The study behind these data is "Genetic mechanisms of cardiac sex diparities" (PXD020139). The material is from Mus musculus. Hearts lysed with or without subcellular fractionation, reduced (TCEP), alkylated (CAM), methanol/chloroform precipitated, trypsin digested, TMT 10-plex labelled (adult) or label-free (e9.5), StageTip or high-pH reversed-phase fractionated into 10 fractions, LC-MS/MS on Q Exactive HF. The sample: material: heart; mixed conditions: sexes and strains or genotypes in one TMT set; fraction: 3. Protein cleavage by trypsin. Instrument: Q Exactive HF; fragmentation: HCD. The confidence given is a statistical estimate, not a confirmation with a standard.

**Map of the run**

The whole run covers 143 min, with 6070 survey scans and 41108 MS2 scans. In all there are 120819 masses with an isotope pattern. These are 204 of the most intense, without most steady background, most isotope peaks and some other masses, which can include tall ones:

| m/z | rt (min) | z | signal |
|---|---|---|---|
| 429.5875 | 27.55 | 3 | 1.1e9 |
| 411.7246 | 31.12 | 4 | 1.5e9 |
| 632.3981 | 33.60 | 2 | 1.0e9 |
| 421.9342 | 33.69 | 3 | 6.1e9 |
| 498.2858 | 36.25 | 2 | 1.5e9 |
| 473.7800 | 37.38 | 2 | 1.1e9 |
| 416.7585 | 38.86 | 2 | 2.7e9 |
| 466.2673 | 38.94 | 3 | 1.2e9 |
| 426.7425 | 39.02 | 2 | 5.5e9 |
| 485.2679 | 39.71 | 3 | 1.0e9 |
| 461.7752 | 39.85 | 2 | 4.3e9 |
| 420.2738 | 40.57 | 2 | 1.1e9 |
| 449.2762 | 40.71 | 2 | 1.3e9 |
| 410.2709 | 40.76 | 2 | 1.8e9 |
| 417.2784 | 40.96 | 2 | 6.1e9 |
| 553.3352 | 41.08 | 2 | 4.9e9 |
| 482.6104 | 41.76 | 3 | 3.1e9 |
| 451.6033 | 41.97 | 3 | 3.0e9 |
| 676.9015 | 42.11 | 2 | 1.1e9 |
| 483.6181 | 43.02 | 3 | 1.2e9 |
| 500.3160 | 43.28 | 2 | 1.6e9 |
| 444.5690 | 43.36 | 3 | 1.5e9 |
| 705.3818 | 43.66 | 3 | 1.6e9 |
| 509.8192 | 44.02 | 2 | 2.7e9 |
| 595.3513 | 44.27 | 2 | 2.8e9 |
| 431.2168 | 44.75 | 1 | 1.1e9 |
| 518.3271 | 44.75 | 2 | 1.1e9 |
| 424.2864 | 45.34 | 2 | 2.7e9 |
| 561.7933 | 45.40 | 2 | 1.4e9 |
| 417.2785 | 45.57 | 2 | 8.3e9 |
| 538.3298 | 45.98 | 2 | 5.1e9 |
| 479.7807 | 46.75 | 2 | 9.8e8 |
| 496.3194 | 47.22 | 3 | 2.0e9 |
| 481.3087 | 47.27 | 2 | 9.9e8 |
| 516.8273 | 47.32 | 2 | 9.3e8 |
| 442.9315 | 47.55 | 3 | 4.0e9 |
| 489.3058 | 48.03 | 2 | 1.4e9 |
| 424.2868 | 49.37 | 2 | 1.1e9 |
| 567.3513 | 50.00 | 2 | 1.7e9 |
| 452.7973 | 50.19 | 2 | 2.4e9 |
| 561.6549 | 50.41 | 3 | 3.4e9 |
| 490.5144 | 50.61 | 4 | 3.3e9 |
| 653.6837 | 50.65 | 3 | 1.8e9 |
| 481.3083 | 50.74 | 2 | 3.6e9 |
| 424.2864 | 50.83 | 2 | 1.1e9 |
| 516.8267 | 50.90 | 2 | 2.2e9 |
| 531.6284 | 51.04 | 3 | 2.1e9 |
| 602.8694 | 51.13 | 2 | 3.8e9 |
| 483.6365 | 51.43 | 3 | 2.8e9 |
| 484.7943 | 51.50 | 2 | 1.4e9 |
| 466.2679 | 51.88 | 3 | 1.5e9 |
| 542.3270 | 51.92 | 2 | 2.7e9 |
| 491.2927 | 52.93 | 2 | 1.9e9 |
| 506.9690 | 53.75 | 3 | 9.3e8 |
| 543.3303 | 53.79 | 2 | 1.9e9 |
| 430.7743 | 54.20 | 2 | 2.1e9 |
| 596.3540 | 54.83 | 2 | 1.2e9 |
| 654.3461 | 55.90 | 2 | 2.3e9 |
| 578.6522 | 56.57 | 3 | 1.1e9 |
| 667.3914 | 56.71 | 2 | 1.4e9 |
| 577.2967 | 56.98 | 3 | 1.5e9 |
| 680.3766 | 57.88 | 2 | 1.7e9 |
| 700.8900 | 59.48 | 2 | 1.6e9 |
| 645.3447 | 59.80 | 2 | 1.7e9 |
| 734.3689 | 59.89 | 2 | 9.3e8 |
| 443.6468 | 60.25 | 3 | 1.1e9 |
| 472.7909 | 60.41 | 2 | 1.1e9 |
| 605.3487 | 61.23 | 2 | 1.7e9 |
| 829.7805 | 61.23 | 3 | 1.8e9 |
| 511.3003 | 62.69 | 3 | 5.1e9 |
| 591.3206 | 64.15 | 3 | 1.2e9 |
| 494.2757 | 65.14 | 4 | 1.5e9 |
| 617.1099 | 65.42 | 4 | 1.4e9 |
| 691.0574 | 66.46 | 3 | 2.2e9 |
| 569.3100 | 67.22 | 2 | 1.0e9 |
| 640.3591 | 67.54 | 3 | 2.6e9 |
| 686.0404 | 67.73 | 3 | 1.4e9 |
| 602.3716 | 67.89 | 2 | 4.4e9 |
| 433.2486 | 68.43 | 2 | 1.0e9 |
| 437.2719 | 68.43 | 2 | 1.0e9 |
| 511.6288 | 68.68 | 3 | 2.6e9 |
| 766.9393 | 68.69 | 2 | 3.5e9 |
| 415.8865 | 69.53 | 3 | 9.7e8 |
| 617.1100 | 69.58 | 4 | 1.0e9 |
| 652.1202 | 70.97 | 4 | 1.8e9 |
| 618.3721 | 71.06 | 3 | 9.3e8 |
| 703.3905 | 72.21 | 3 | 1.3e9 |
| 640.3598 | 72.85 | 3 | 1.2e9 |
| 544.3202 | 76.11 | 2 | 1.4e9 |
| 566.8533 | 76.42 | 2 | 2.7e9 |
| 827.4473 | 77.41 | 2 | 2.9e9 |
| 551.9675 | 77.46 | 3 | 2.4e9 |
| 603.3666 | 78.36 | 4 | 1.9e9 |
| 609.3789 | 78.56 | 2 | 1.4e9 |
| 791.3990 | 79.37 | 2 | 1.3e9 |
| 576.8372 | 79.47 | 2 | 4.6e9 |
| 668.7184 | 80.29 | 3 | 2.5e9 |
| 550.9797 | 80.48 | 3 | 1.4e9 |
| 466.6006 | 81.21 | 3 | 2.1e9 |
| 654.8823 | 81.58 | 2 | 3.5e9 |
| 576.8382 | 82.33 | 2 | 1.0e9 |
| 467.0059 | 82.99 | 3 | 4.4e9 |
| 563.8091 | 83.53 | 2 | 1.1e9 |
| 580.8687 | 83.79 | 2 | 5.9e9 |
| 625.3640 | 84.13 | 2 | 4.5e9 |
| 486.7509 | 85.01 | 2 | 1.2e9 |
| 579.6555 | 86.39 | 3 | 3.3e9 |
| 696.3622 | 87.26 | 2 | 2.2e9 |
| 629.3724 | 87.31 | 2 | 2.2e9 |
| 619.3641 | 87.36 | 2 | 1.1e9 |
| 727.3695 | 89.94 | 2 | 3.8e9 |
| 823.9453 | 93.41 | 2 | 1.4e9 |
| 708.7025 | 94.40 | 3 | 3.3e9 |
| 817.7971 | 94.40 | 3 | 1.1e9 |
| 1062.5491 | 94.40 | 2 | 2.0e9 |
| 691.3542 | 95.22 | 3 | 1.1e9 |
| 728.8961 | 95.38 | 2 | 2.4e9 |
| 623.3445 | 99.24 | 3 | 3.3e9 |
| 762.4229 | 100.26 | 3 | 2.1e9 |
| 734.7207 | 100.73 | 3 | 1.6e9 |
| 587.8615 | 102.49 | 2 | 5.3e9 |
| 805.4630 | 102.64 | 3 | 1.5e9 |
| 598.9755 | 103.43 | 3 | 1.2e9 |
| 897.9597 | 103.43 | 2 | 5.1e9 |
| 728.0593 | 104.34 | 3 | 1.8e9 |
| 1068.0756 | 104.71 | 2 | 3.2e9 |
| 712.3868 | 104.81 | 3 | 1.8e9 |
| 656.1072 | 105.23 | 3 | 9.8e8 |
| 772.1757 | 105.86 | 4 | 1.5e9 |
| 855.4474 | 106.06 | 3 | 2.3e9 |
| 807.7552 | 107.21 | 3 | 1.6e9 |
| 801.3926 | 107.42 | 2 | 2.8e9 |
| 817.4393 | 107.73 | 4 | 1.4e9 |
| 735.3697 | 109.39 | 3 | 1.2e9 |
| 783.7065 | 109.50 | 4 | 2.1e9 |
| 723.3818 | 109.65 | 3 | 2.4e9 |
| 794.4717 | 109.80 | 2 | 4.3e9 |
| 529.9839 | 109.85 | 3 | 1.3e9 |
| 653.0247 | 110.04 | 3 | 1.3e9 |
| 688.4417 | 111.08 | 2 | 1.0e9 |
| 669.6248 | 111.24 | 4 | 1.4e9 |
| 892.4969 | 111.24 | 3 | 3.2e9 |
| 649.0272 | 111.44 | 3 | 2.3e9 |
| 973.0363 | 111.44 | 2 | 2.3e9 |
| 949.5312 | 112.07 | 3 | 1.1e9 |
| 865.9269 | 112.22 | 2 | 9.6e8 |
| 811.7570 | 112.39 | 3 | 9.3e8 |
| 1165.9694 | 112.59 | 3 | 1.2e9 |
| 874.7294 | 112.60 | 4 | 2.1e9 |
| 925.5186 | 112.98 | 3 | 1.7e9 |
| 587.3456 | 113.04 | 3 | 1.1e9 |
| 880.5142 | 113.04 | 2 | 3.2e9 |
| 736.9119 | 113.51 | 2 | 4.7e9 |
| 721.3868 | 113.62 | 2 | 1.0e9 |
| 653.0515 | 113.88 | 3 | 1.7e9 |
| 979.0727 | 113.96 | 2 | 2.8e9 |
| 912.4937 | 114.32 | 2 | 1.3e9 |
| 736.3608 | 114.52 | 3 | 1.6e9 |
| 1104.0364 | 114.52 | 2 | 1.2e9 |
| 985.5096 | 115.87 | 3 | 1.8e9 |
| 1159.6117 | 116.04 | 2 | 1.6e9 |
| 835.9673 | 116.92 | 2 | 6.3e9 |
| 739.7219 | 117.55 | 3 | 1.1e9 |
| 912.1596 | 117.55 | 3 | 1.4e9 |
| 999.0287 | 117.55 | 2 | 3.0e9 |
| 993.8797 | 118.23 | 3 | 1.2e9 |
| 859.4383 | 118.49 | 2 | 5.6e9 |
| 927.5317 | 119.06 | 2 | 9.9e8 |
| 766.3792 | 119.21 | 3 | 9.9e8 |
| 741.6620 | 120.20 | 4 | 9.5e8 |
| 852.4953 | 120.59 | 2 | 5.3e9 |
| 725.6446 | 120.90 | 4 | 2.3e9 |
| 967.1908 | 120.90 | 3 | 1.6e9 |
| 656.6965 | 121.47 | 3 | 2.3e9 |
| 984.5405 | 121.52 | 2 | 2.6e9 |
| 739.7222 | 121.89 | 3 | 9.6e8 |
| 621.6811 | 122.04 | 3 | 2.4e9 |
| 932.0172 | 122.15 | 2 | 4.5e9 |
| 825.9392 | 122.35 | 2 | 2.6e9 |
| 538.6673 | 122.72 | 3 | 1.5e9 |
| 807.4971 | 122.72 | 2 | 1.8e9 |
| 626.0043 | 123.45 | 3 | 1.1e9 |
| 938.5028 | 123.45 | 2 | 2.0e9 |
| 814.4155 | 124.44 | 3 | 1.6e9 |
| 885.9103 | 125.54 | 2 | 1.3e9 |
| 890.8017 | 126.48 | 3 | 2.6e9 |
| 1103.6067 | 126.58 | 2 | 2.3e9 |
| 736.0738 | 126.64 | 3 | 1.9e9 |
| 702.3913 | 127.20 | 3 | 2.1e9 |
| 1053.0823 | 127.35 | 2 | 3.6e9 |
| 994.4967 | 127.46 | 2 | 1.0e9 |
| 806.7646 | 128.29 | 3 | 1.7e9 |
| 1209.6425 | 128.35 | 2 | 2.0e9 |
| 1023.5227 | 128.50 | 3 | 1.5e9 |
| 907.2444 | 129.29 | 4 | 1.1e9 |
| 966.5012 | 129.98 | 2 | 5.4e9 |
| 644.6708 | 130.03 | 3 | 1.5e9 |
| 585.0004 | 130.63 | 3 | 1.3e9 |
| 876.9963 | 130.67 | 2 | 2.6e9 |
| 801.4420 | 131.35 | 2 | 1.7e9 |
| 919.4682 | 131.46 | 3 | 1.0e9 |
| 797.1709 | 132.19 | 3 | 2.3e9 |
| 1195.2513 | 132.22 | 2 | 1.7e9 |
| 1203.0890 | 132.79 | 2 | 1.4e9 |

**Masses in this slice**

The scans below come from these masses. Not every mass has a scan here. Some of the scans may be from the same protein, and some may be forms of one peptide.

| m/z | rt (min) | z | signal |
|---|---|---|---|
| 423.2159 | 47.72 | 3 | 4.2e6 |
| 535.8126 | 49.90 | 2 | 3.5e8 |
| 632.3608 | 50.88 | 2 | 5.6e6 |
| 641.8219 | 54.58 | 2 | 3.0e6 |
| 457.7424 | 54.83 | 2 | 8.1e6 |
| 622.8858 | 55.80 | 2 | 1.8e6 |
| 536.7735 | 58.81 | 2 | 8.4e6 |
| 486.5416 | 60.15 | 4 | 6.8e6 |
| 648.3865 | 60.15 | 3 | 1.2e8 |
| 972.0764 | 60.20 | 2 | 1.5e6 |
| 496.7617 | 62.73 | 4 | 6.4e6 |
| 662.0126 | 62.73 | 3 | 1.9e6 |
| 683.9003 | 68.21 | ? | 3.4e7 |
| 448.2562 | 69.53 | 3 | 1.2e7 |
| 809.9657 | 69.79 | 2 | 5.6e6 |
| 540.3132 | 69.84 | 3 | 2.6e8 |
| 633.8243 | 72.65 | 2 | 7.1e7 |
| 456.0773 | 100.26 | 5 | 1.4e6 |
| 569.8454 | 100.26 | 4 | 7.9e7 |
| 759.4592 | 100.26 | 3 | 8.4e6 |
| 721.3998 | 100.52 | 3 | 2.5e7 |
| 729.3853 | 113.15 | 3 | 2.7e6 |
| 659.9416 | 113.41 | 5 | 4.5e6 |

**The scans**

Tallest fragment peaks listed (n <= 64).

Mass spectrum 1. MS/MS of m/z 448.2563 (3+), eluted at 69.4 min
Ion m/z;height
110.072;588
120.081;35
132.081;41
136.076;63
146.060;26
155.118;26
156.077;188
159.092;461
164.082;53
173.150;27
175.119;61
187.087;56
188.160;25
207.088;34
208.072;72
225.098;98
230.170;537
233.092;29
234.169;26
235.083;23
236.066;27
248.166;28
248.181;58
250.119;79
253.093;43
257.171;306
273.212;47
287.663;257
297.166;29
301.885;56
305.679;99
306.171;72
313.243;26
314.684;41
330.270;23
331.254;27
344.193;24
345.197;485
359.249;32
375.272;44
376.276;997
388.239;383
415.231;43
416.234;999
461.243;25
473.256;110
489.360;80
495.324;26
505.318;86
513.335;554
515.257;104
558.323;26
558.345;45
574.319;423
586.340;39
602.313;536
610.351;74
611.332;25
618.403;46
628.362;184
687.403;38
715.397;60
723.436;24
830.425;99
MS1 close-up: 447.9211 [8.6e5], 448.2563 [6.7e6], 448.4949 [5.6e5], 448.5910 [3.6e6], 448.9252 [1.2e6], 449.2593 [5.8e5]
Best hit: [TMT6plex]-DAWLN[Deamidated]HK[TMT6plex]
Conf.: 99%
Source protein: Histone-lysine N-methyltransferase Smyd1 (Smyd1, P97443)
Annotation: immonium H at 110.072 | immonium W at 159.092 | internal-N[Deamidated]H-CO at 225.098 | tag ion at 230.170 | internal-N[Deamidated]H at 253.093 | y2^2+ at 257.171 | y3-NH3^2+ at 306.171 | y3^2+ at 314.684 | b1 at 345.197 | y1-NH3 at 359.249 | y1 at 376.276 | a2 at 388.239 | b2 at 416.234 | y2-H2O at 495.324 | y2 at 513.335 | a3 at 574.319 | b3 at 602.313 | y3-H2O at 610.351 | y3-NH3 at 611.332 | y3 at 628.362 | a4 at 687.403 | b4 at 715.397 | y4-H2O at 723.436 | b5 at 830.425

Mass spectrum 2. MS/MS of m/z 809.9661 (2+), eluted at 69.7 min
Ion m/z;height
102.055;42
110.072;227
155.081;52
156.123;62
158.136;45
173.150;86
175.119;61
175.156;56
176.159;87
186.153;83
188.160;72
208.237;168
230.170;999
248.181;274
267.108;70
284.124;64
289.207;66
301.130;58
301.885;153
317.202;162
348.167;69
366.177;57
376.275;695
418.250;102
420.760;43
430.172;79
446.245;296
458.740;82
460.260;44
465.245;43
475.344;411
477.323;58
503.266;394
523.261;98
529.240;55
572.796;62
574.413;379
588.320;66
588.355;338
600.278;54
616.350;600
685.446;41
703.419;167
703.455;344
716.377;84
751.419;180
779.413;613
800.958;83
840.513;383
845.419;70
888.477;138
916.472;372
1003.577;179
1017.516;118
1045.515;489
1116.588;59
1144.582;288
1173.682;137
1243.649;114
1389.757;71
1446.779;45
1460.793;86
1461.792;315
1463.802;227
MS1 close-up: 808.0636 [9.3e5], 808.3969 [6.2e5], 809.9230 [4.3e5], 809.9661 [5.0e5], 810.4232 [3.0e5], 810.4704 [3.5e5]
Best hit: [TMT6plex]-SEGLYHEVVK[TMT6plex]
Conf.: 99%
Source protein: Histone-lysine N-methyltransferase Smyd1 (Smyd1, P97443)
Annotation: immonium E at 102.055 | immonium H at 110.072 | tag ion at 230.170 | internal-HE at 267.108 | a1 at 289.207 | internal-YH at 301.130 | b1 at 317.202 | internal-HEV-H2O at 348.167 | internal-HEV at 366.177 | y1 at 376.275 | a2 at 418.250 | y5^2+ at 420.760 | internal-YHE at 430.172 | b2 at 446.245 | b6^2+ at 458.740 | internal-HEVV at 465.245 | y2 at 475.344 | b3 at 503.266 | b7^2+ at 523.261 | internal-YHEV at 529.240 | b8^2+ at 572.796 | y3 at 574.413 | a4 at 588.355 | b4 at 616.350 | y4-H2O at 685.446 | y4 at 703.455 | a5 at 751.419 | b5 at 779.413 | parent-H2O^2+ at 800.958 | y5 at 840.513 | a6 at 888.477 | b6 at 916.472 | y6 at 1003.577 | a7 at 1017.516 | b7 at 1045.515 | a8 at 1116.588 | b8 at 1144.582 | y8 at 1173.682 | b9 at 1243.649

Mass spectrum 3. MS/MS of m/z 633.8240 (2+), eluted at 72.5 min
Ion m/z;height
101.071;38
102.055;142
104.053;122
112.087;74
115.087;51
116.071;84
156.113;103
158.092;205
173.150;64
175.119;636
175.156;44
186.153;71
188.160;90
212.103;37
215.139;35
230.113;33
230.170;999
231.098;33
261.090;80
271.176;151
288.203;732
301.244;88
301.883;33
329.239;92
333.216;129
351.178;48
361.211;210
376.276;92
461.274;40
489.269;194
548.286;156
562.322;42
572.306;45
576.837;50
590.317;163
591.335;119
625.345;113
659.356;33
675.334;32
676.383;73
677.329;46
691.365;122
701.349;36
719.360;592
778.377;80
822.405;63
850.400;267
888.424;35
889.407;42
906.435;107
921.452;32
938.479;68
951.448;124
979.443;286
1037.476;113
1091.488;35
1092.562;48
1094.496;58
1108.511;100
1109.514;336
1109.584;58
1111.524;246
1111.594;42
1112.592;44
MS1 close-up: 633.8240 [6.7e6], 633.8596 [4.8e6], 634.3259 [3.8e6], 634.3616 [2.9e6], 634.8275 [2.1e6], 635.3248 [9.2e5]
Best hit: [TMT6plex]-MQTEMELR
Conf.: 99%
Source protein: Histone-lysine N-methyltransferase Smyd1 (Smyd1, P97443)
Annotation: immonium Q at 101.071 | immonium E at 102.055 | immonium M at 104.053 | immonium R-NH3 at 112.087 | y1-NH3 at 158.092 | y1 at 175.119 | internal-QT-H2O at 212.103 | internal-QT at 230.113 | tag ion at 230.170 | internal-TE at 231.098 | internal-EM at 261.090 | y2-NH3 at 271.176 | y2 at 288.203 | a1 at 333.216 | b1 at 361.211 | a2 at 461.274 | b2 at 489.269 | y4 at 548.286 | a3 at 562.322 | b3-H2O at 572.306 | b3 at 590.317 | y5 at 677.329 | a4 at 691.365 | b4-H2O at 701.349 | b4 at 719.360 | y6 at 778.377 | a5 at 822.405 | b5 at 850.400 | y7-H2O at 888.424 | y7-NH3 at 889.407 | y7 at 906.435 | a6 at 951.448 | b6 at 979.443

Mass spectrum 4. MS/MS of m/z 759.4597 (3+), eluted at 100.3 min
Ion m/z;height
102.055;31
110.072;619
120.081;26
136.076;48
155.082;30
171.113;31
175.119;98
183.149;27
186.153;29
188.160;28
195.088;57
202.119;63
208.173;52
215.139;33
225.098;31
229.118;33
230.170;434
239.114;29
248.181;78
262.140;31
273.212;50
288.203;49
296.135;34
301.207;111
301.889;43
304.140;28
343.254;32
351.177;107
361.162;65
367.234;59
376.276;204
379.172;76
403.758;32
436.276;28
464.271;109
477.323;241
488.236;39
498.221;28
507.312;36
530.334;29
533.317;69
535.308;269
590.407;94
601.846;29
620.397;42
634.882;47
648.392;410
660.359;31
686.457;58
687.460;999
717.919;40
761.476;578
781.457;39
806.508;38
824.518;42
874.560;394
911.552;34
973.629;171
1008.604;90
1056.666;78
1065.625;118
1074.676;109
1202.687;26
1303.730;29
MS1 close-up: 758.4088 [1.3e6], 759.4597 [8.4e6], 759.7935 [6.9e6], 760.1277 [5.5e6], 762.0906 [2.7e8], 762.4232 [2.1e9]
Best hit: [TMT6plex]-AYAILLVTHGPSHPITK[TMT6plex]
Conf.: 99%
Source protein: Histone-lysine N-methyltransferase Smyd1 (Smyd1, P97443)
Annotation: immonium H at 110.072 | immonium Y at 136.076 | internal-GP at 155.082 | internal-HG at 195.088 | internal-IT at 215.139 | internal-SH at 225.098 | tag ion at 230.170 | internal-TH at 239.114 | a1 at 273.212 | internal-THG at 296.135 | b1 at 301.207 | y1 at 376.276 | internal-HGPS at 379.172 | y5-H2O^2+ at 403.758 | a2 at 436.276 | b2 at 464.271 | y2 at 477.323 | a3 at 507.312 | y8^2+ at 533.317 | b3 at 535.308 | y3 at 590.407 | y9^2+ at 601.846 | a4 at 620.397 | b10^2+ at 634.882 | b4 at 648.392 | y4 at 687.460 | b12-H2O^2+ at 717.919 | b5 at 761.476 | y5-H2O at 806.508 | y5 at 824.518 | b6 at 874.560 | y6 at 911.552 | b7 at 973.629 | y7 at 1008.604 | b8-H2O at 1056.666 | y8 at 1065.625 | b8 at 1074.676 | y9 at 1202.687 | y10 at 1303.730

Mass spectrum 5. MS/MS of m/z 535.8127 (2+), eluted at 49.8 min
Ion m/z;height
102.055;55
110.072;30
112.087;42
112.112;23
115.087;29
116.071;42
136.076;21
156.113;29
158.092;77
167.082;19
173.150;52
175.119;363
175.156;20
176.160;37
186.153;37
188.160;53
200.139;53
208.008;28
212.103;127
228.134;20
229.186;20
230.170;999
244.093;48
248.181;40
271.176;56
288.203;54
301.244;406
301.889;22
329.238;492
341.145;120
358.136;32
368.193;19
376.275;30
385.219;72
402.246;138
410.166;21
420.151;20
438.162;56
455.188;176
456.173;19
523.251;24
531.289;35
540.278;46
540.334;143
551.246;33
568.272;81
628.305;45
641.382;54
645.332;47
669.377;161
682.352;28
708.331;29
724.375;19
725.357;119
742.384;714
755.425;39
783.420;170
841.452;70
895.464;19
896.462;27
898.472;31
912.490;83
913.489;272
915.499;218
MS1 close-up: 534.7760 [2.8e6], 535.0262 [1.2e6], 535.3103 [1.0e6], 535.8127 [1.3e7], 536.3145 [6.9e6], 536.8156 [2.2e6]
Best hit: [TMT6plex]-VPNENIR
Conf.: 99%
Source protein: Histone-lysine N-methyltransferase Smyd1 (Smyd1, P97443)
Annotation: immonium E at 102.055 | immonium R-NH3 at 112.087 | y1-NH3 at 158.092 | y1 at 175.119 | internal-NI-CO at 200.139 | internal-PN at 212.103 | internal-NI at 228.134 | tag ion at 230.170 | internal-NE at 244.093 | y2-NH3 at 271.176 | y2 at 288.203 | a1 at 301.244 | b1 at 329.238 | internal-PNE at 341.145 | internal-NEN at 358.136 | y3-NH3 at 385.219 | y3 at 402.246 | internal-PNEN at 455.188 | y4 at 531.289 | b3 at 540.334 | internal-PNENI at 568.272 | y5-NH3 at 628.305 | a4 at 641.382 | y5 at 645.332 | b4 at 669.377 | y6-H2O at 724.375 | y6-NH3 at 725.357 | y6 at 742.384 | a5 at 755.425 | b5 at 783.420

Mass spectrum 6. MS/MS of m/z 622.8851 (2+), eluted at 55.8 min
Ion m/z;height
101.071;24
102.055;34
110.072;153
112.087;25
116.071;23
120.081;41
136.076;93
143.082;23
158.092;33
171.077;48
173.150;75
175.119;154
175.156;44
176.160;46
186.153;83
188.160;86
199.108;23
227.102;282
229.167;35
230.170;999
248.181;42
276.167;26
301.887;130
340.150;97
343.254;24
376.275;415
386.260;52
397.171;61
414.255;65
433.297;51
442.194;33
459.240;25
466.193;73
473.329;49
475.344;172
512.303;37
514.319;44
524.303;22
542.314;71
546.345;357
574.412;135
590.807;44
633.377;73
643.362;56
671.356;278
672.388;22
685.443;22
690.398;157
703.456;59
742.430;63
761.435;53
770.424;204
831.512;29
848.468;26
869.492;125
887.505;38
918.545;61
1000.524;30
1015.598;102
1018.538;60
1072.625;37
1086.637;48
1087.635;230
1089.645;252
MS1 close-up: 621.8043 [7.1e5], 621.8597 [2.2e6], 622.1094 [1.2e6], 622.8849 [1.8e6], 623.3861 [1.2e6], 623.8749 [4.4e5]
Best hit: [TMT6plex]-PSQEVVK[TMT6plex]
Conf.: 99%
Source protein: Histone-lysine N-methyltransferase Smyd1 (Smyd1, P97443)
Annotation: immonium Q at 101.071 | immonium E at 102.055 | tag ion at 230.170 | y1 at 376.275 | a2 at 386.260 | b2 at 414.255 | y2 at 475.344 | a3 at 514.319 | b3-H2O at 524.303 | b3 at 542.314 | y3 at 574.412 | a4 at 643.362 | b4 at 671.356 | y4-H2O at 685.443 | y4 at 703.456 | a5 at 742.430 | b5 at 770.424 | y5 at 831.512 | b6 at 869.492 | y6 at 918.545

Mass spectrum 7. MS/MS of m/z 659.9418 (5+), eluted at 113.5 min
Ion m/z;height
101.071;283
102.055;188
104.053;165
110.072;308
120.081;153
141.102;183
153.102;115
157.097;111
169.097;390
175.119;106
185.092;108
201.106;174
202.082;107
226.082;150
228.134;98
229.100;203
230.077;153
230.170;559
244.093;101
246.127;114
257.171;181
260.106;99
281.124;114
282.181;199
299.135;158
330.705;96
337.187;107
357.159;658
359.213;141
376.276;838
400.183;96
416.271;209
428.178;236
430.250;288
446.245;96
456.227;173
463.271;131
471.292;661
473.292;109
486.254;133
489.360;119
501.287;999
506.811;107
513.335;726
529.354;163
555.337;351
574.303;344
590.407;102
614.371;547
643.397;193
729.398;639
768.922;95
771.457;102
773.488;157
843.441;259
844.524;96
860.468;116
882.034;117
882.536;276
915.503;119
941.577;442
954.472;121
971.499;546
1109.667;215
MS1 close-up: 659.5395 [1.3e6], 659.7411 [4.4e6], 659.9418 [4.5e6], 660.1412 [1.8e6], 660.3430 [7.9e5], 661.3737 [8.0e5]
Best hit: [TMT6plex]-EAALN[Deamidated]NQPMQVMAEPSNEPAPALFHK[TMT6plex] with an M+2 precursor
Conf.: 90%
Source protein: Histone-lysine N-methyltransferase Smyd1 (Smyd1, P97443)
Annotation: immonium Q at 101.071 | immonium E at 102.055 | immonium M at 104.053 | immonium H at 110.072 | immonium F at 120.081 | internal-PA-CO at 141.102 | internal-PS-CO at 157.097 | internal-PA at 169.097 | internal-PS at 185.092 | internal-PM-CO at 201.106 | internal-SN at 202.082 | internal-NE-H2O at 226.082 | internal-QV at 228.134 | internal-PM at 229.100 | internal-N[Deamidated]N at 230.077 | tag ion at 230.170 | internal-NE at 244.093 | y2^2+ at 257.171 | internal-MQ at 260.106 | internal-PSN-H2O at 281.124 | y5^3+ at 282.181 | internal-PSN at 299.135 | y3^2+ at 330.705 | internal-PAPA at 337.187 | internal-QPM at 357.159 | b1 at 359.213 | y1 at 376.276 | internal-EPSN at 428.178 | b2 at 430.250 | internal-PMQV at 456.227 | y6^2+ at 471.292 | a3 at 473.292 | b3 at 501.287 | y7^2+ at 506.811 | y2 at 513.335 | y8^2+ at 555.337 | b4 at 614.371 | b5 at 729.398 | y12^2+ at 768.922 | y4 at 773.488 | b6 at 843.441 | y5 at 844.524 | y6 at 941.577 | b7-NH3 at 954.472 | b7 at 971.499 | y8 at 1109.667

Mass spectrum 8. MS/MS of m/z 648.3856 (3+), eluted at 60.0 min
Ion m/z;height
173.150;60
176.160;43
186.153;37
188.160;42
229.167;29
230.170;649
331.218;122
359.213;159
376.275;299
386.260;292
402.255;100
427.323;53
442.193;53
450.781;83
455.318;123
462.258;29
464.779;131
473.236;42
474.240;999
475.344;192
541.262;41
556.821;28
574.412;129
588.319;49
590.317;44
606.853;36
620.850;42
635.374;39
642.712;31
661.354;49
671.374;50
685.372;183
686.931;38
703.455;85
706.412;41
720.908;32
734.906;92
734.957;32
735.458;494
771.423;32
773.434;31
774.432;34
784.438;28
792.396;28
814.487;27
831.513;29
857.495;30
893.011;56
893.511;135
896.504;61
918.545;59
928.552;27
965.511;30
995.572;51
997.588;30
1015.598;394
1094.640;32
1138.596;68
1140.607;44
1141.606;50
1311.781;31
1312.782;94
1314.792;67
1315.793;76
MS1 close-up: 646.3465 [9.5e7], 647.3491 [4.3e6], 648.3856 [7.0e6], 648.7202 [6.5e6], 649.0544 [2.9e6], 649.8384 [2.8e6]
Compared with scan 6, the neutral mass is about 698.38 Da heavier. Shared peaks include scan 6's y1, y2, y3, y4, y5 and y6.
Best hit: [TMT6plex]-EDPK[TMT6plex]PSQEVVK[TMT6plex]
Conf.: 99%
Source protein: Histone-lysine N-methyltransferase Smyd1 (Smyd1, P97443)
Annotation: tag ion at 230.170 | a1 at 331.218 | b1 at 359.213 | y1 at 376.275 | internal-PK[TMT6plex]-CO at 427.323 | internal-PSQE at 442.193 | internal-PK[TMT6plex] at 455.318 | b4^2+ at 464.779 | b2 at 474.240 | y2 at 475.344 | internal-PSQEV at 541.262 | b6^2+ at 556.821 | y3 at 574.412 | b7^2+ at 620.850 | parent-NH3^3+ at 642.712 | b8^2+ at 685.372 | y8^2+ at 686.931 | y4 at 703.455 | b9^2+ at 734.906 | y9^2+ at 735.458 | b10^2+ at 784.438 | y5-NH3 at 814.487 | y5 at 831.513 | internal-PK[TMT6plex]PSQE at 896.504 | y6 at 918.545 | b4 at 928.552 | y7-H2O at 997.588 | y7 at 1015.598

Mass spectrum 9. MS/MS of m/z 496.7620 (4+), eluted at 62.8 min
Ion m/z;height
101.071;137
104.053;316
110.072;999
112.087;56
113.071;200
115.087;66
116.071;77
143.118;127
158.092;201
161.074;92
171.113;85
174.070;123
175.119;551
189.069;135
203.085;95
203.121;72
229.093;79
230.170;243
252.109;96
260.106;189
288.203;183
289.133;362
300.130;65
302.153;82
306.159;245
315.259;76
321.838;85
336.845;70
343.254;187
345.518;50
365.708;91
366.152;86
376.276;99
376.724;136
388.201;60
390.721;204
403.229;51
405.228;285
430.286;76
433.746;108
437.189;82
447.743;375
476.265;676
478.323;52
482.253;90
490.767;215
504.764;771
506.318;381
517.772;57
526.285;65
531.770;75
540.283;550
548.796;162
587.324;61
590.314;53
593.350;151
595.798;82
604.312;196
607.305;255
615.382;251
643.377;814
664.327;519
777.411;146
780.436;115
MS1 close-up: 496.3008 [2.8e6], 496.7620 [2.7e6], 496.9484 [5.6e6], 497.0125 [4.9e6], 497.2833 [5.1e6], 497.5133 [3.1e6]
Best hit: [TMT6plex]-LYHHNNAQLGMAVMR
Conf.: 99%
Source protein: Histone-lysine N-methyltransferase Smyd1 (Smyd1, P97443)
Annotation: immonium Q at 101.071 | immonium M at 104.053 | immonium H at 110.072 | immonium R-NH3 at 112.087 | internal-LG-CO at 143.118 | y1-NH3 at 158.092 | internal-GM-CO at 161.074 | internal-LG at 171.113 | y1 at 175.119 | internal-GM at 189.069 | internal-MA at 203.085 | internal-NN at 229.093 | tag ion at 230.170 | internal-HN at 252.109 | internal-GMA at 260.106 | y2-NH3 at 289.133 | internal-NNA at 300.130 | internal-LGM at 302.153 | y2 at 306.159 | a1 at 315.259 | b6^3+ at 336.845 | b1 at 343.254 | internal-HNN at 366.152 | y3-NH3 at 388.201 | b4^2+ at 390.721 | y3 at 405.228 | internal-HNNA at 437.189 | b5^2+ at 447.743 | y4 at 476.265 | a2 at 478.323 | b6^2+ at 504.764 | b2 at 506.318 | b7-NH3^2+ at 531.770 | b7^2+ at 540.283 | b8-NH3^2+ at 595.798 | b8^2+ at 604.312 | y5 at 607.305 | a3 at 615.382 | b3 at 643.377 | y6 at 664.327 | y7 at 777.411 | b4 at 780.436

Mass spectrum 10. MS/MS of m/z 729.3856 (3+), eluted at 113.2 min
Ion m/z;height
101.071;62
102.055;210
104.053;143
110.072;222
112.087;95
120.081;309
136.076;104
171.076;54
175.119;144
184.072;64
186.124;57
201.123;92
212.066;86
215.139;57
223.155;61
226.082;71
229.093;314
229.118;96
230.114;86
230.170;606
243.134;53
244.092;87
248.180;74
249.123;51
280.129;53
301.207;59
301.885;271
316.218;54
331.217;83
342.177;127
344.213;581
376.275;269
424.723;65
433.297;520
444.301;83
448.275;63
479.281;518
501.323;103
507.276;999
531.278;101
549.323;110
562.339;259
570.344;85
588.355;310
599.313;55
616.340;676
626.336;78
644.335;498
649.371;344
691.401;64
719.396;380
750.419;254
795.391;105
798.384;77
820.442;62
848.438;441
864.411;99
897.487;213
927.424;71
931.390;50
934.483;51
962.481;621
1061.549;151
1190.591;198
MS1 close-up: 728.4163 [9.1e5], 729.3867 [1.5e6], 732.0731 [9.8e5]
Best hit: [TMT6plex]-TIGSMENVEVFTSEGK[TMT6plex]
Conf.: 99%
Source protein: Histone-lysine N-methyltransferase Smyd1 (Smyd1, P97443)
Annotation: immonium E at 102.055 | immonium M at 104.053 | immonium F at 120.081 | tag ion at 230.170 | b1 at 331.217 | y1 at 376.275 | y2 at 433.297 | b2 at 444.301 | b3 at 501.323 | y3 at 562.339 | b4-H2O at 570.344 | b4 at 588.355 | y4 at 649.371 | a5 at 691.401 | b5 at 719.396 | y5 at 750.419 | a6 at 820.442 | b6 at 848.438 | y6 at 897.487 | a7 at 934.483 | b7 at 962.481 | b8 at 1061.549 | b9 at 1190.591

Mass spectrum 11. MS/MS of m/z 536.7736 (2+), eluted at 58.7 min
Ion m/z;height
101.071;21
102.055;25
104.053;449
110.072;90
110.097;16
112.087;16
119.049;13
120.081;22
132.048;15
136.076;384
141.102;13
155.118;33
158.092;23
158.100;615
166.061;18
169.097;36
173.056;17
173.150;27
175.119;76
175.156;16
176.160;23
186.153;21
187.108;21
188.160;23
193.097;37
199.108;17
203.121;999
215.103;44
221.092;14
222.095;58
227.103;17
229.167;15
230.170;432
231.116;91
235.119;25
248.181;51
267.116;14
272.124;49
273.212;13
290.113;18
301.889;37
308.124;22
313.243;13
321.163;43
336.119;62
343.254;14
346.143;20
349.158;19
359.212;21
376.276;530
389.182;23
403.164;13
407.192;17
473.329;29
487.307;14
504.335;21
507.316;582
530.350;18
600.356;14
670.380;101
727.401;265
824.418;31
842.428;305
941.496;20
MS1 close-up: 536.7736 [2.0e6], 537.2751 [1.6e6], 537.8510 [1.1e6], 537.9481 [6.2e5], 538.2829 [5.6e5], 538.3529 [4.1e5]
Best hit: MVDGYMK[TMT6plex]
Conf.: 99%
Source protein: Histone-lysine N-methyltransferase Smyd1 (Smyd1, P97443)
Annotation: immonium M at 104.053 | immonium Y at 136.076 | internal-DG at 173.056 | internal-VD-CO at 187.108 | internal-GY-CO at 193.097 | a2 at 203.121 | internal-VD at 215.103 | internal-GY at 221.092 | tag ion at 230.170 | b2 at 231.116 | internal-VDG at 272.124 | internal-DGY at 336.119 | b3 at 346.143 | y1 at 376.276 | b4 at 403.164 | y2 at 507.316 | y3 at 670.380 | y4 at 727.401 | y5-H2O at 824.418 | y5 at 842.428 | y6 at 941.496

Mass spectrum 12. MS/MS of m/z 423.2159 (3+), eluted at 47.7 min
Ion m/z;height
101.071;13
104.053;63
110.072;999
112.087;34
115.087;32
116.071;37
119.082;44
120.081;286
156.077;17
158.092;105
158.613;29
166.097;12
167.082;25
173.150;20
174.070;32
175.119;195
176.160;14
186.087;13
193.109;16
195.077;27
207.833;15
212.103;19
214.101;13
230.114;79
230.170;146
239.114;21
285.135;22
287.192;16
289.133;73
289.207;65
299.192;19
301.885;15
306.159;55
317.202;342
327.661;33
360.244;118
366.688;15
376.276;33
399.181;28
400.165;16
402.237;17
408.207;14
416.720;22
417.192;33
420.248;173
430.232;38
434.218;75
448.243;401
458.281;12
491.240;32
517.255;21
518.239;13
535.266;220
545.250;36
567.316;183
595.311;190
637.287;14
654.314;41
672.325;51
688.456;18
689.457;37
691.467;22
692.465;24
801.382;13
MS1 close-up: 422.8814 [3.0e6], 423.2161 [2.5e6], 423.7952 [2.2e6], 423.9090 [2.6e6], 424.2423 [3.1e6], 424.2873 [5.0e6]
Best hit: [TMT6plex]-SMFHTQMR with an M+1 precursor
Conf.: 99%
Source protein: Histone-lysine N-methyltransferase Smyd1 (Smyd1, P97443)
Annotation: immonium Q at 101.071 | immonium M at 104.053 | immonium H at 110.072 | immonium R-NH3 at 112.087 | immonium F at 120.081 | y1-NH3 at 158.092 | y1 at 175.119 | internal-TQ-H2O at 212.103 | internal-TQ at 230.114 | tag ion at 230.170 | internal-HT at 239.114 | internal-FH at 285.135 | y2-NH3 at 289.133 | a1 at 289.207 | y2 at 306.159 | b1 at 317.202 | y5-H2O^2+ at 327.661 | b4^2+ at 366.688 | b5-H2O^2+ at 408.207 | y3-NH3 at 417.192 | a2 at 420.248 | b2-H2O at 430.232 | y3 at 434.218 | b2 at 448.243 | y4-H2O at 517.255 | y4-NH3 at 518.239 | y4 at 535.266 | a3 at 567.316 | b3 at 595.311 | y5-H2O at 654.314 | y5 at 672.325 | y6-H2O at 801.382

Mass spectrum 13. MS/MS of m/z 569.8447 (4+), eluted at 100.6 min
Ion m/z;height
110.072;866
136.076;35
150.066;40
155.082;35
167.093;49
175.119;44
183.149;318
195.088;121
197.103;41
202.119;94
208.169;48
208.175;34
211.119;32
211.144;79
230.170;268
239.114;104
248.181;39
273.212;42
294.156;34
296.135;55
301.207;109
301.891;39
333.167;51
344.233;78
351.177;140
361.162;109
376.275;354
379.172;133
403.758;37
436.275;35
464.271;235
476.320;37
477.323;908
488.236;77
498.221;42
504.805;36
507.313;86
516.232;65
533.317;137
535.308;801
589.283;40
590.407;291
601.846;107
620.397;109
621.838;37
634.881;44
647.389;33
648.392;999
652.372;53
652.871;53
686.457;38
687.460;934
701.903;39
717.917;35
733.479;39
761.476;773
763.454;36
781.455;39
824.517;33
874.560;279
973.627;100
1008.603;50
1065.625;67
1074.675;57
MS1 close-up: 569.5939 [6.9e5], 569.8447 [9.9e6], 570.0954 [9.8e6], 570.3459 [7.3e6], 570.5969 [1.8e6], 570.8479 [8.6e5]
Same neutral mass as scan 4, at another charge and at about the same time. Shared peaks include that scan's y2, y3, y4, y5, y7, y8, y8^2+ and y9^2+.
Best hit: [TMT6plex]-AYAILLVTHGPSHPITK[TMT6plex]
Conf.: 99%
Source protein: Histone-lysine N-methyltransferase Smyd1 (Smyd1, P97443)
Annotation: immonium H at 110.072 | immonium Y at 136.076 | internal-GP at 155.082 | internal-HG-CO at 167.093 | internal-PI-CO at 183.149 | internal-HG at 195.088 | internal-TH-CO at 211.119 | internal-PI at 211.144 | tag ion at 230.170 | internal-TH at 239.114 | a1 at 273.212 | internal-THG at 296.135 | b1 at 301.207 | y4^2+ at 344.233 | y1 at 376.275 | internal-HGPS at 379.172 | y5-H2O^2+ at 403.758 | a2 at 436.275 | b2 at 464.271 | y2 at 477.323 | y7^2+ at 504.805 | a3 at 507.313 | y8^2+ at 533.317 | b3 at 535.308 | y3 at 590.407 | y9^2+ at 601.846 | a4 at 620.397 | b10^2+ at 634.881 | b4 at 648.392 | y10^2+ at 652.372 | y10^2+ 13C at 652.871 | y4 at 687.460 | y11^2+ at 701.903 | b12-H2O^2+ at 717.917 | a5 at 733.479 | b5 at 761.476 | y5 at 824.517 | b6 at 874.560 | b7 at 973.627 | y7 at 1008.603 | y8 at 1065.625 | b8 at 1074.675

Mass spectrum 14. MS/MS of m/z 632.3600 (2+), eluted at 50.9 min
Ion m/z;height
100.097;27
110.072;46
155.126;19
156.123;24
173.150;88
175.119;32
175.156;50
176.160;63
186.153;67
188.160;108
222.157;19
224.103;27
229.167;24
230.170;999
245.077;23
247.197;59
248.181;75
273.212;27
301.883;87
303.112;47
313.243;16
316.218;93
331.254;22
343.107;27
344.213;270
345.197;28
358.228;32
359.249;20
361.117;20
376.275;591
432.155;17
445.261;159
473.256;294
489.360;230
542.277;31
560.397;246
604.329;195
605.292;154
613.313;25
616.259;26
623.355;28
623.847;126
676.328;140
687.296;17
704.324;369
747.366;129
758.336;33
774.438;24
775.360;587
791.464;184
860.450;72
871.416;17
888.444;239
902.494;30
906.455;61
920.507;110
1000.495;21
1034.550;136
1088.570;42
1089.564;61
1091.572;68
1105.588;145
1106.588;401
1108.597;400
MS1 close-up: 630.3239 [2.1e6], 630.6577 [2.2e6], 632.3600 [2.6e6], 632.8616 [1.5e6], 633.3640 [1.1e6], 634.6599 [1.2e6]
Best hit: [TMT6plex]-NEC[Carbamidomethyl]AAIK[TMT6plex]
Conf.: 99%
Source protein: Histone-lysine N-methyltransferase Smyd1 (Smyd1, P97443)
Annotation: tag ion at 230.170 | internal-C[Carbamidomethyl]AA at 303.112 | y4^2+ at 316.218 | internal-EC[Carbamidomethyl]A-H2O at 343.107 | b1 at 344.213 | y1-NH3 at 359.249 | internal-EC[Carbamidomethyl]A at 361.117 | y1 at 376.275 | internal-EC[Carbamidomethyl]AA at 432.155 | a2 at 445.261 | b2 at 473.256 | y2 at 489.360 | y3 at 560.397 | a3 at 605.292 | b3-NH3 at 616.259 | parent-H2O^2+ at 623.355 | parent-NH3^2+ at 623.847 | a4 at 676.328 | b4-NH3 at 687.296 | b4 at 704.324 | a5 at 747.366 | b5-NH3 at 758.336 | y5-NH3 at 774.438 | b5 at 775.360 | y5 at 791.464 | a6 at 860.450 | b6-NH3 at 871.416 | b6 at 888.444 | y6-H2O at 902.494 | y6 at 920.507

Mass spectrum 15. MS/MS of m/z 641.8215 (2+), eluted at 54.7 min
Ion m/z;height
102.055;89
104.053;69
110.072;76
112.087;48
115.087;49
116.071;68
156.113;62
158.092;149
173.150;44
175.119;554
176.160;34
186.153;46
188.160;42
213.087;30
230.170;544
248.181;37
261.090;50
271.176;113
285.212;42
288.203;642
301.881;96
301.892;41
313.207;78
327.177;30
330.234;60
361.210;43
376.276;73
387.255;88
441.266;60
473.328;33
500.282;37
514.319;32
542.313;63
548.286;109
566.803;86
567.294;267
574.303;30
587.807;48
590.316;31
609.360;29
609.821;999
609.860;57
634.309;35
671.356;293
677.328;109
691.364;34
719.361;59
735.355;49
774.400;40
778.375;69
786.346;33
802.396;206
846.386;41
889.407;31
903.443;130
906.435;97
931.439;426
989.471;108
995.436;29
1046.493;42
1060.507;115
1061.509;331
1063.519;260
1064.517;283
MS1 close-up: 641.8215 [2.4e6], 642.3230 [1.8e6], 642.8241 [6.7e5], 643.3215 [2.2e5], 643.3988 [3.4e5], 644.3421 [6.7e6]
Compared with scan 3, this peptide measures about 16.00 Da heavier. Recurring here: scan 3's y1, y2, y4, y5, y6 and y7. Shifted by that mass: that scan's b4 to 735.355, b6 to 995.436.
Best hit: [TMT6plex]-M[Oxidation]QTEMELR
Conf.: 99%
Source protein: Histone-lysine N-methyltransferase Smyd1 (Smyd1, P97443)
Annotation: immonium E at 102.055 | immonium M at 104.053 | immonium R-NH3 at 112.087 | y1-NH3 at 158.092 | y1 at 175.119 | tag ion at 230.170 | y2-NH3 at 271.176 | y2 at 288.203 | b2-CH4SO at 441.266 | b3-CH4SO at 542.313 | y4 at 548.286 | parent-CH4SO^2+ at 609.821 | b4-CH4SO at 671.356 | y5 at 677.328 | b4 at 735.355 | y6 at 778.375 | b5-CH4SO at 802.396 | y7-NH3 at 889.407 | y7 at 906.435 | b6-CH4SO at 931.439 | b6 at 995.436

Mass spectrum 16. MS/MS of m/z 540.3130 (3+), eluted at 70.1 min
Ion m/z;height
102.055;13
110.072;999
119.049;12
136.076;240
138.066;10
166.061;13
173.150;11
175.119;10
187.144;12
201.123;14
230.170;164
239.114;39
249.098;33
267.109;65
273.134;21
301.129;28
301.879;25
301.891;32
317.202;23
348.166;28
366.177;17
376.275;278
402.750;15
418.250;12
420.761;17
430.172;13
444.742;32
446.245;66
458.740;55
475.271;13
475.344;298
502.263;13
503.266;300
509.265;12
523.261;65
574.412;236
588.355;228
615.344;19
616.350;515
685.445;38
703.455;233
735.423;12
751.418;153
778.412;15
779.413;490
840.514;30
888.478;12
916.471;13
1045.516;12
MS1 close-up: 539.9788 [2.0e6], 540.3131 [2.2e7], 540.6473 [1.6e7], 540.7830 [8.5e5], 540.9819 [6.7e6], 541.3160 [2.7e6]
Same neutral mass as scan 2, at another charge and at about the same time. Shared peaks include that scan's b7, b7^2+, y1, y2, y3, y4, y5 and y5^2+.
Best hit: [TMT6plex]-SEGLYHEVVK[TMT6plex]
Conf.: 99%
Source protein: Histone-lysine N-methyltransferase Smyd1 (Smyd1, P97443)
Annotation: immonium E at 102.055 | immonium H at 110.072 | immonium Y at 136.076 | tag ion at 230.170 | internal-HE-CO at 239.114 | internal-HE-H2O at 249.098 | internal-HE at 267.109 | internal-YH-CO at 273.134 | internal-YH at 301.129 | b1 at 317.202 | internal-HEV-H2O at 348.166 | internal-HEV at 366.177 | y1 at 376.275 | a2 at 418.250 | y5^2+ at 420.761 | internal-YHE at 430.172 | b2 at 446.245 | b6^2+ at 458.740 | a3 at 475.271 | y2 at 475.344 | b3 at 503.266 | b7^2+ at 523.261 | y3 at 574.412 | a4 at 588.355 | b4 at 616.350 | y4-H2O at 685.445 | y4 at 703.455 | a5 at 751.418 | b5 at 779.413 | y5 at 840.514 | a6 at 888.478 | b6 at 916.471 | b7 at 1045.516

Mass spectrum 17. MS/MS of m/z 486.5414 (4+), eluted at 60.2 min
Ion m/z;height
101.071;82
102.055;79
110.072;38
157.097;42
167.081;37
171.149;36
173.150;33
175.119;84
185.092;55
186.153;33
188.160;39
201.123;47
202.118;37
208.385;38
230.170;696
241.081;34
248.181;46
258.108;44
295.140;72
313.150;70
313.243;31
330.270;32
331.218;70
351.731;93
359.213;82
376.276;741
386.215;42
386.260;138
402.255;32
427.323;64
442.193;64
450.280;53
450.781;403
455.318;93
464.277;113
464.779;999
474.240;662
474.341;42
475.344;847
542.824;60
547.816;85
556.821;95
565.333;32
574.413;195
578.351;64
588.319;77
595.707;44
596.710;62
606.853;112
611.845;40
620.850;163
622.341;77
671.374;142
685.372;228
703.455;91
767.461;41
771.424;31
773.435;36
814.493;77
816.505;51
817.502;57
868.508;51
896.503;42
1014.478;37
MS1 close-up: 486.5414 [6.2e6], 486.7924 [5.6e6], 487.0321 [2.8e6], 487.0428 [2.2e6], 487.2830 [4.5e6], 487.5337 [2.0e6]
The same neutral mass as scan 8, in a different charge state and at about the same time. Shared peaks include scan 8's b4^2+, b6^2+, b7^2+, b8^2+, y1, y2, y3 and y4.
Best hit: [TMT6plex]-EDPK[TMT6plex]PSQEVVK[TMT6plex]
Conf.: 99%
Source protein: Histone-lysine N-methyltransferase Smyd1 (Smyd1, P97443)
Annotation: immonium Q at 101.071 | immonium E at 102.055 | internal-PS-CO at 157.097 | internal-PS-H2O at 167.081 | internal-PS at 185.092 | tag ion at 230.170 | internal-QE at 258.108 | internal-PSQ-H2O at 295.140 | internal-PSQ at 313.150 | a1 at 331.218 | b1 at 359.213 | y1 at 376.276 | internal-PK[TMT6plex]-CO at 427.323 | internal-PSQE at 442.193 | internal-PK[TMT6plex] at 455.318 | b4^2+ at 464.779 | b2 at 474.240 | y2 at 475.344 | b6-H2O^2+ at 547.816 | b6^2+ at 556.821 | y3 at 574.413 | b7-H2O^2+ at 611.845 | b7^2+ at 620.850 | b8^2+ at 685.372 | y4 at 703.455 | internal-PK[TMT6plex]PSQ at 767.461 | y5-NH3 at 814.493 | internal-PK[TMT6plex]PSQE at 896.503

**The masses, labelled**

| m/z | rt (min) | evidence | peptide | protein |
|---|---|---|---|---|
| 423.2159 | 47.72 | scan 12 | [TMT6plex]-SMFHTQMR with an M+1 precursor | Smyd1 |
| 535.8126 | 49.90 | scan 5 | [TMT6plex]-VPNENIR | Smyd1 |
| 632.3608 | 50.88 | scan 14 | [TMT6plex]-NEC[Carbamidomethyl]AAIK[TMT6plex] | Smyd1 |
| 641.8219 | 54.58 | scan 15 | [TMT6plex]-M[Oxidation]QTEMELR | Smyd1 |
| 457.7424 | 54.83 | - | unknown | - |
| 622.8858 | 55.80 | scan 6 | [TMT6plex]-PSQEVVK[TMT6plex] | Smyd1 |
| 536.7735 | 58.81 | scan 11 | MVDGYMK[TMT6plex] | Smyd1 |
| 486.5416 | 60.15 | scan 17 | [TMT6plex]-EDPK[TMT6plex]PSQEVVK[TMT6plex] | Smyd1 |
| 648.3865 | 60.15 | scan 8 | [TMT6plex]-EDPK[TMT6plex]PSQEVVK[TMT6plex] | Smyd1 |
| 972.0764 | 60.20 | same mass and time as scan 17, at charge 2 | [TMT6plex]-EDPK[TMT6plex]PSQEVVK[TMT6plex] | Smyd1 |
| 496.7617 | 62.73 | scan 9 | [TMT6plex]-LYHHNNAQLGMAVMR | Smyd1 |
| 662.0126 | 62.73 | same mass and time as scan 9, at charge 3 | [TMT6plex]-LYHHNNAQLGMAVMR | Smyd1 |
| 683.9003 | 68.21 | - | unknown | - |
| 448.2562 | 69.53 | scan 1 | [TMT6plex]-DAWLN[Deamidated]HK[TMT6plex] | Smyd1 |
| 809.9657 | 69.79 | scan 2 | [TMT6plex]-SEGLYHEVVK[TMT6plex] | Smyd1 |
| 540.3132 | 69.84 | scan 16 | [TMT6plex]-SEGLYHEVVK[TMT6plex] | Smyd1 |
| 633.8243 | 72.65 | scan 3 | [TMT6plex]-MQTEMELR | Smyd1 |
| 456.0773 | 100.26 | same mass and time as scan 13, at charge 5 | [TMT6plex]-AYAILLVTHGPSHPITK[TMT6plex] | Smyd1 |
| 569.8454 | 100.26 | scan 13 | [TMT6plex]-AYAILLVTHGPSHPITK[TMT6plex] | Smyd1 |
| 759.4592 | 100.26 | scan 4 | [TMT6plex]-AYAILLVTHGPSHPITK[TMT6plex] | Smyd1 |
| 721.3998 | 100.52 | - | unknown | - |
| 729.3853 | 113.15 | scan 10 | [TMT6plex]-TIGSMENVEVFTSEGK[TMT6plex] | Smyd1 |
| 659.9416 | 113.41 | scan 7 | [TMT6plex]-EAALN[Deamidated]NQPMQVMAEPSNEPAPALFHK[TMT6plex] with an M+2 precursor | Smyd1 |

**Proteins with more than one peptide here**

- Scans 1, 2, 3, 4, 5, 6, 7, 8, 9, 10, 11, 12, 13, 14, 15, 16 and 17: 13 peptides of Histone-lysine N-methyltransferase Smyd1 (Smyd1, P97443). These scans cover residues 2-17, 81-94, 99-105, 226-233, 293-303, 321-330, 377-398, 419-435, 442-449 and 463-488 of its 490 residues.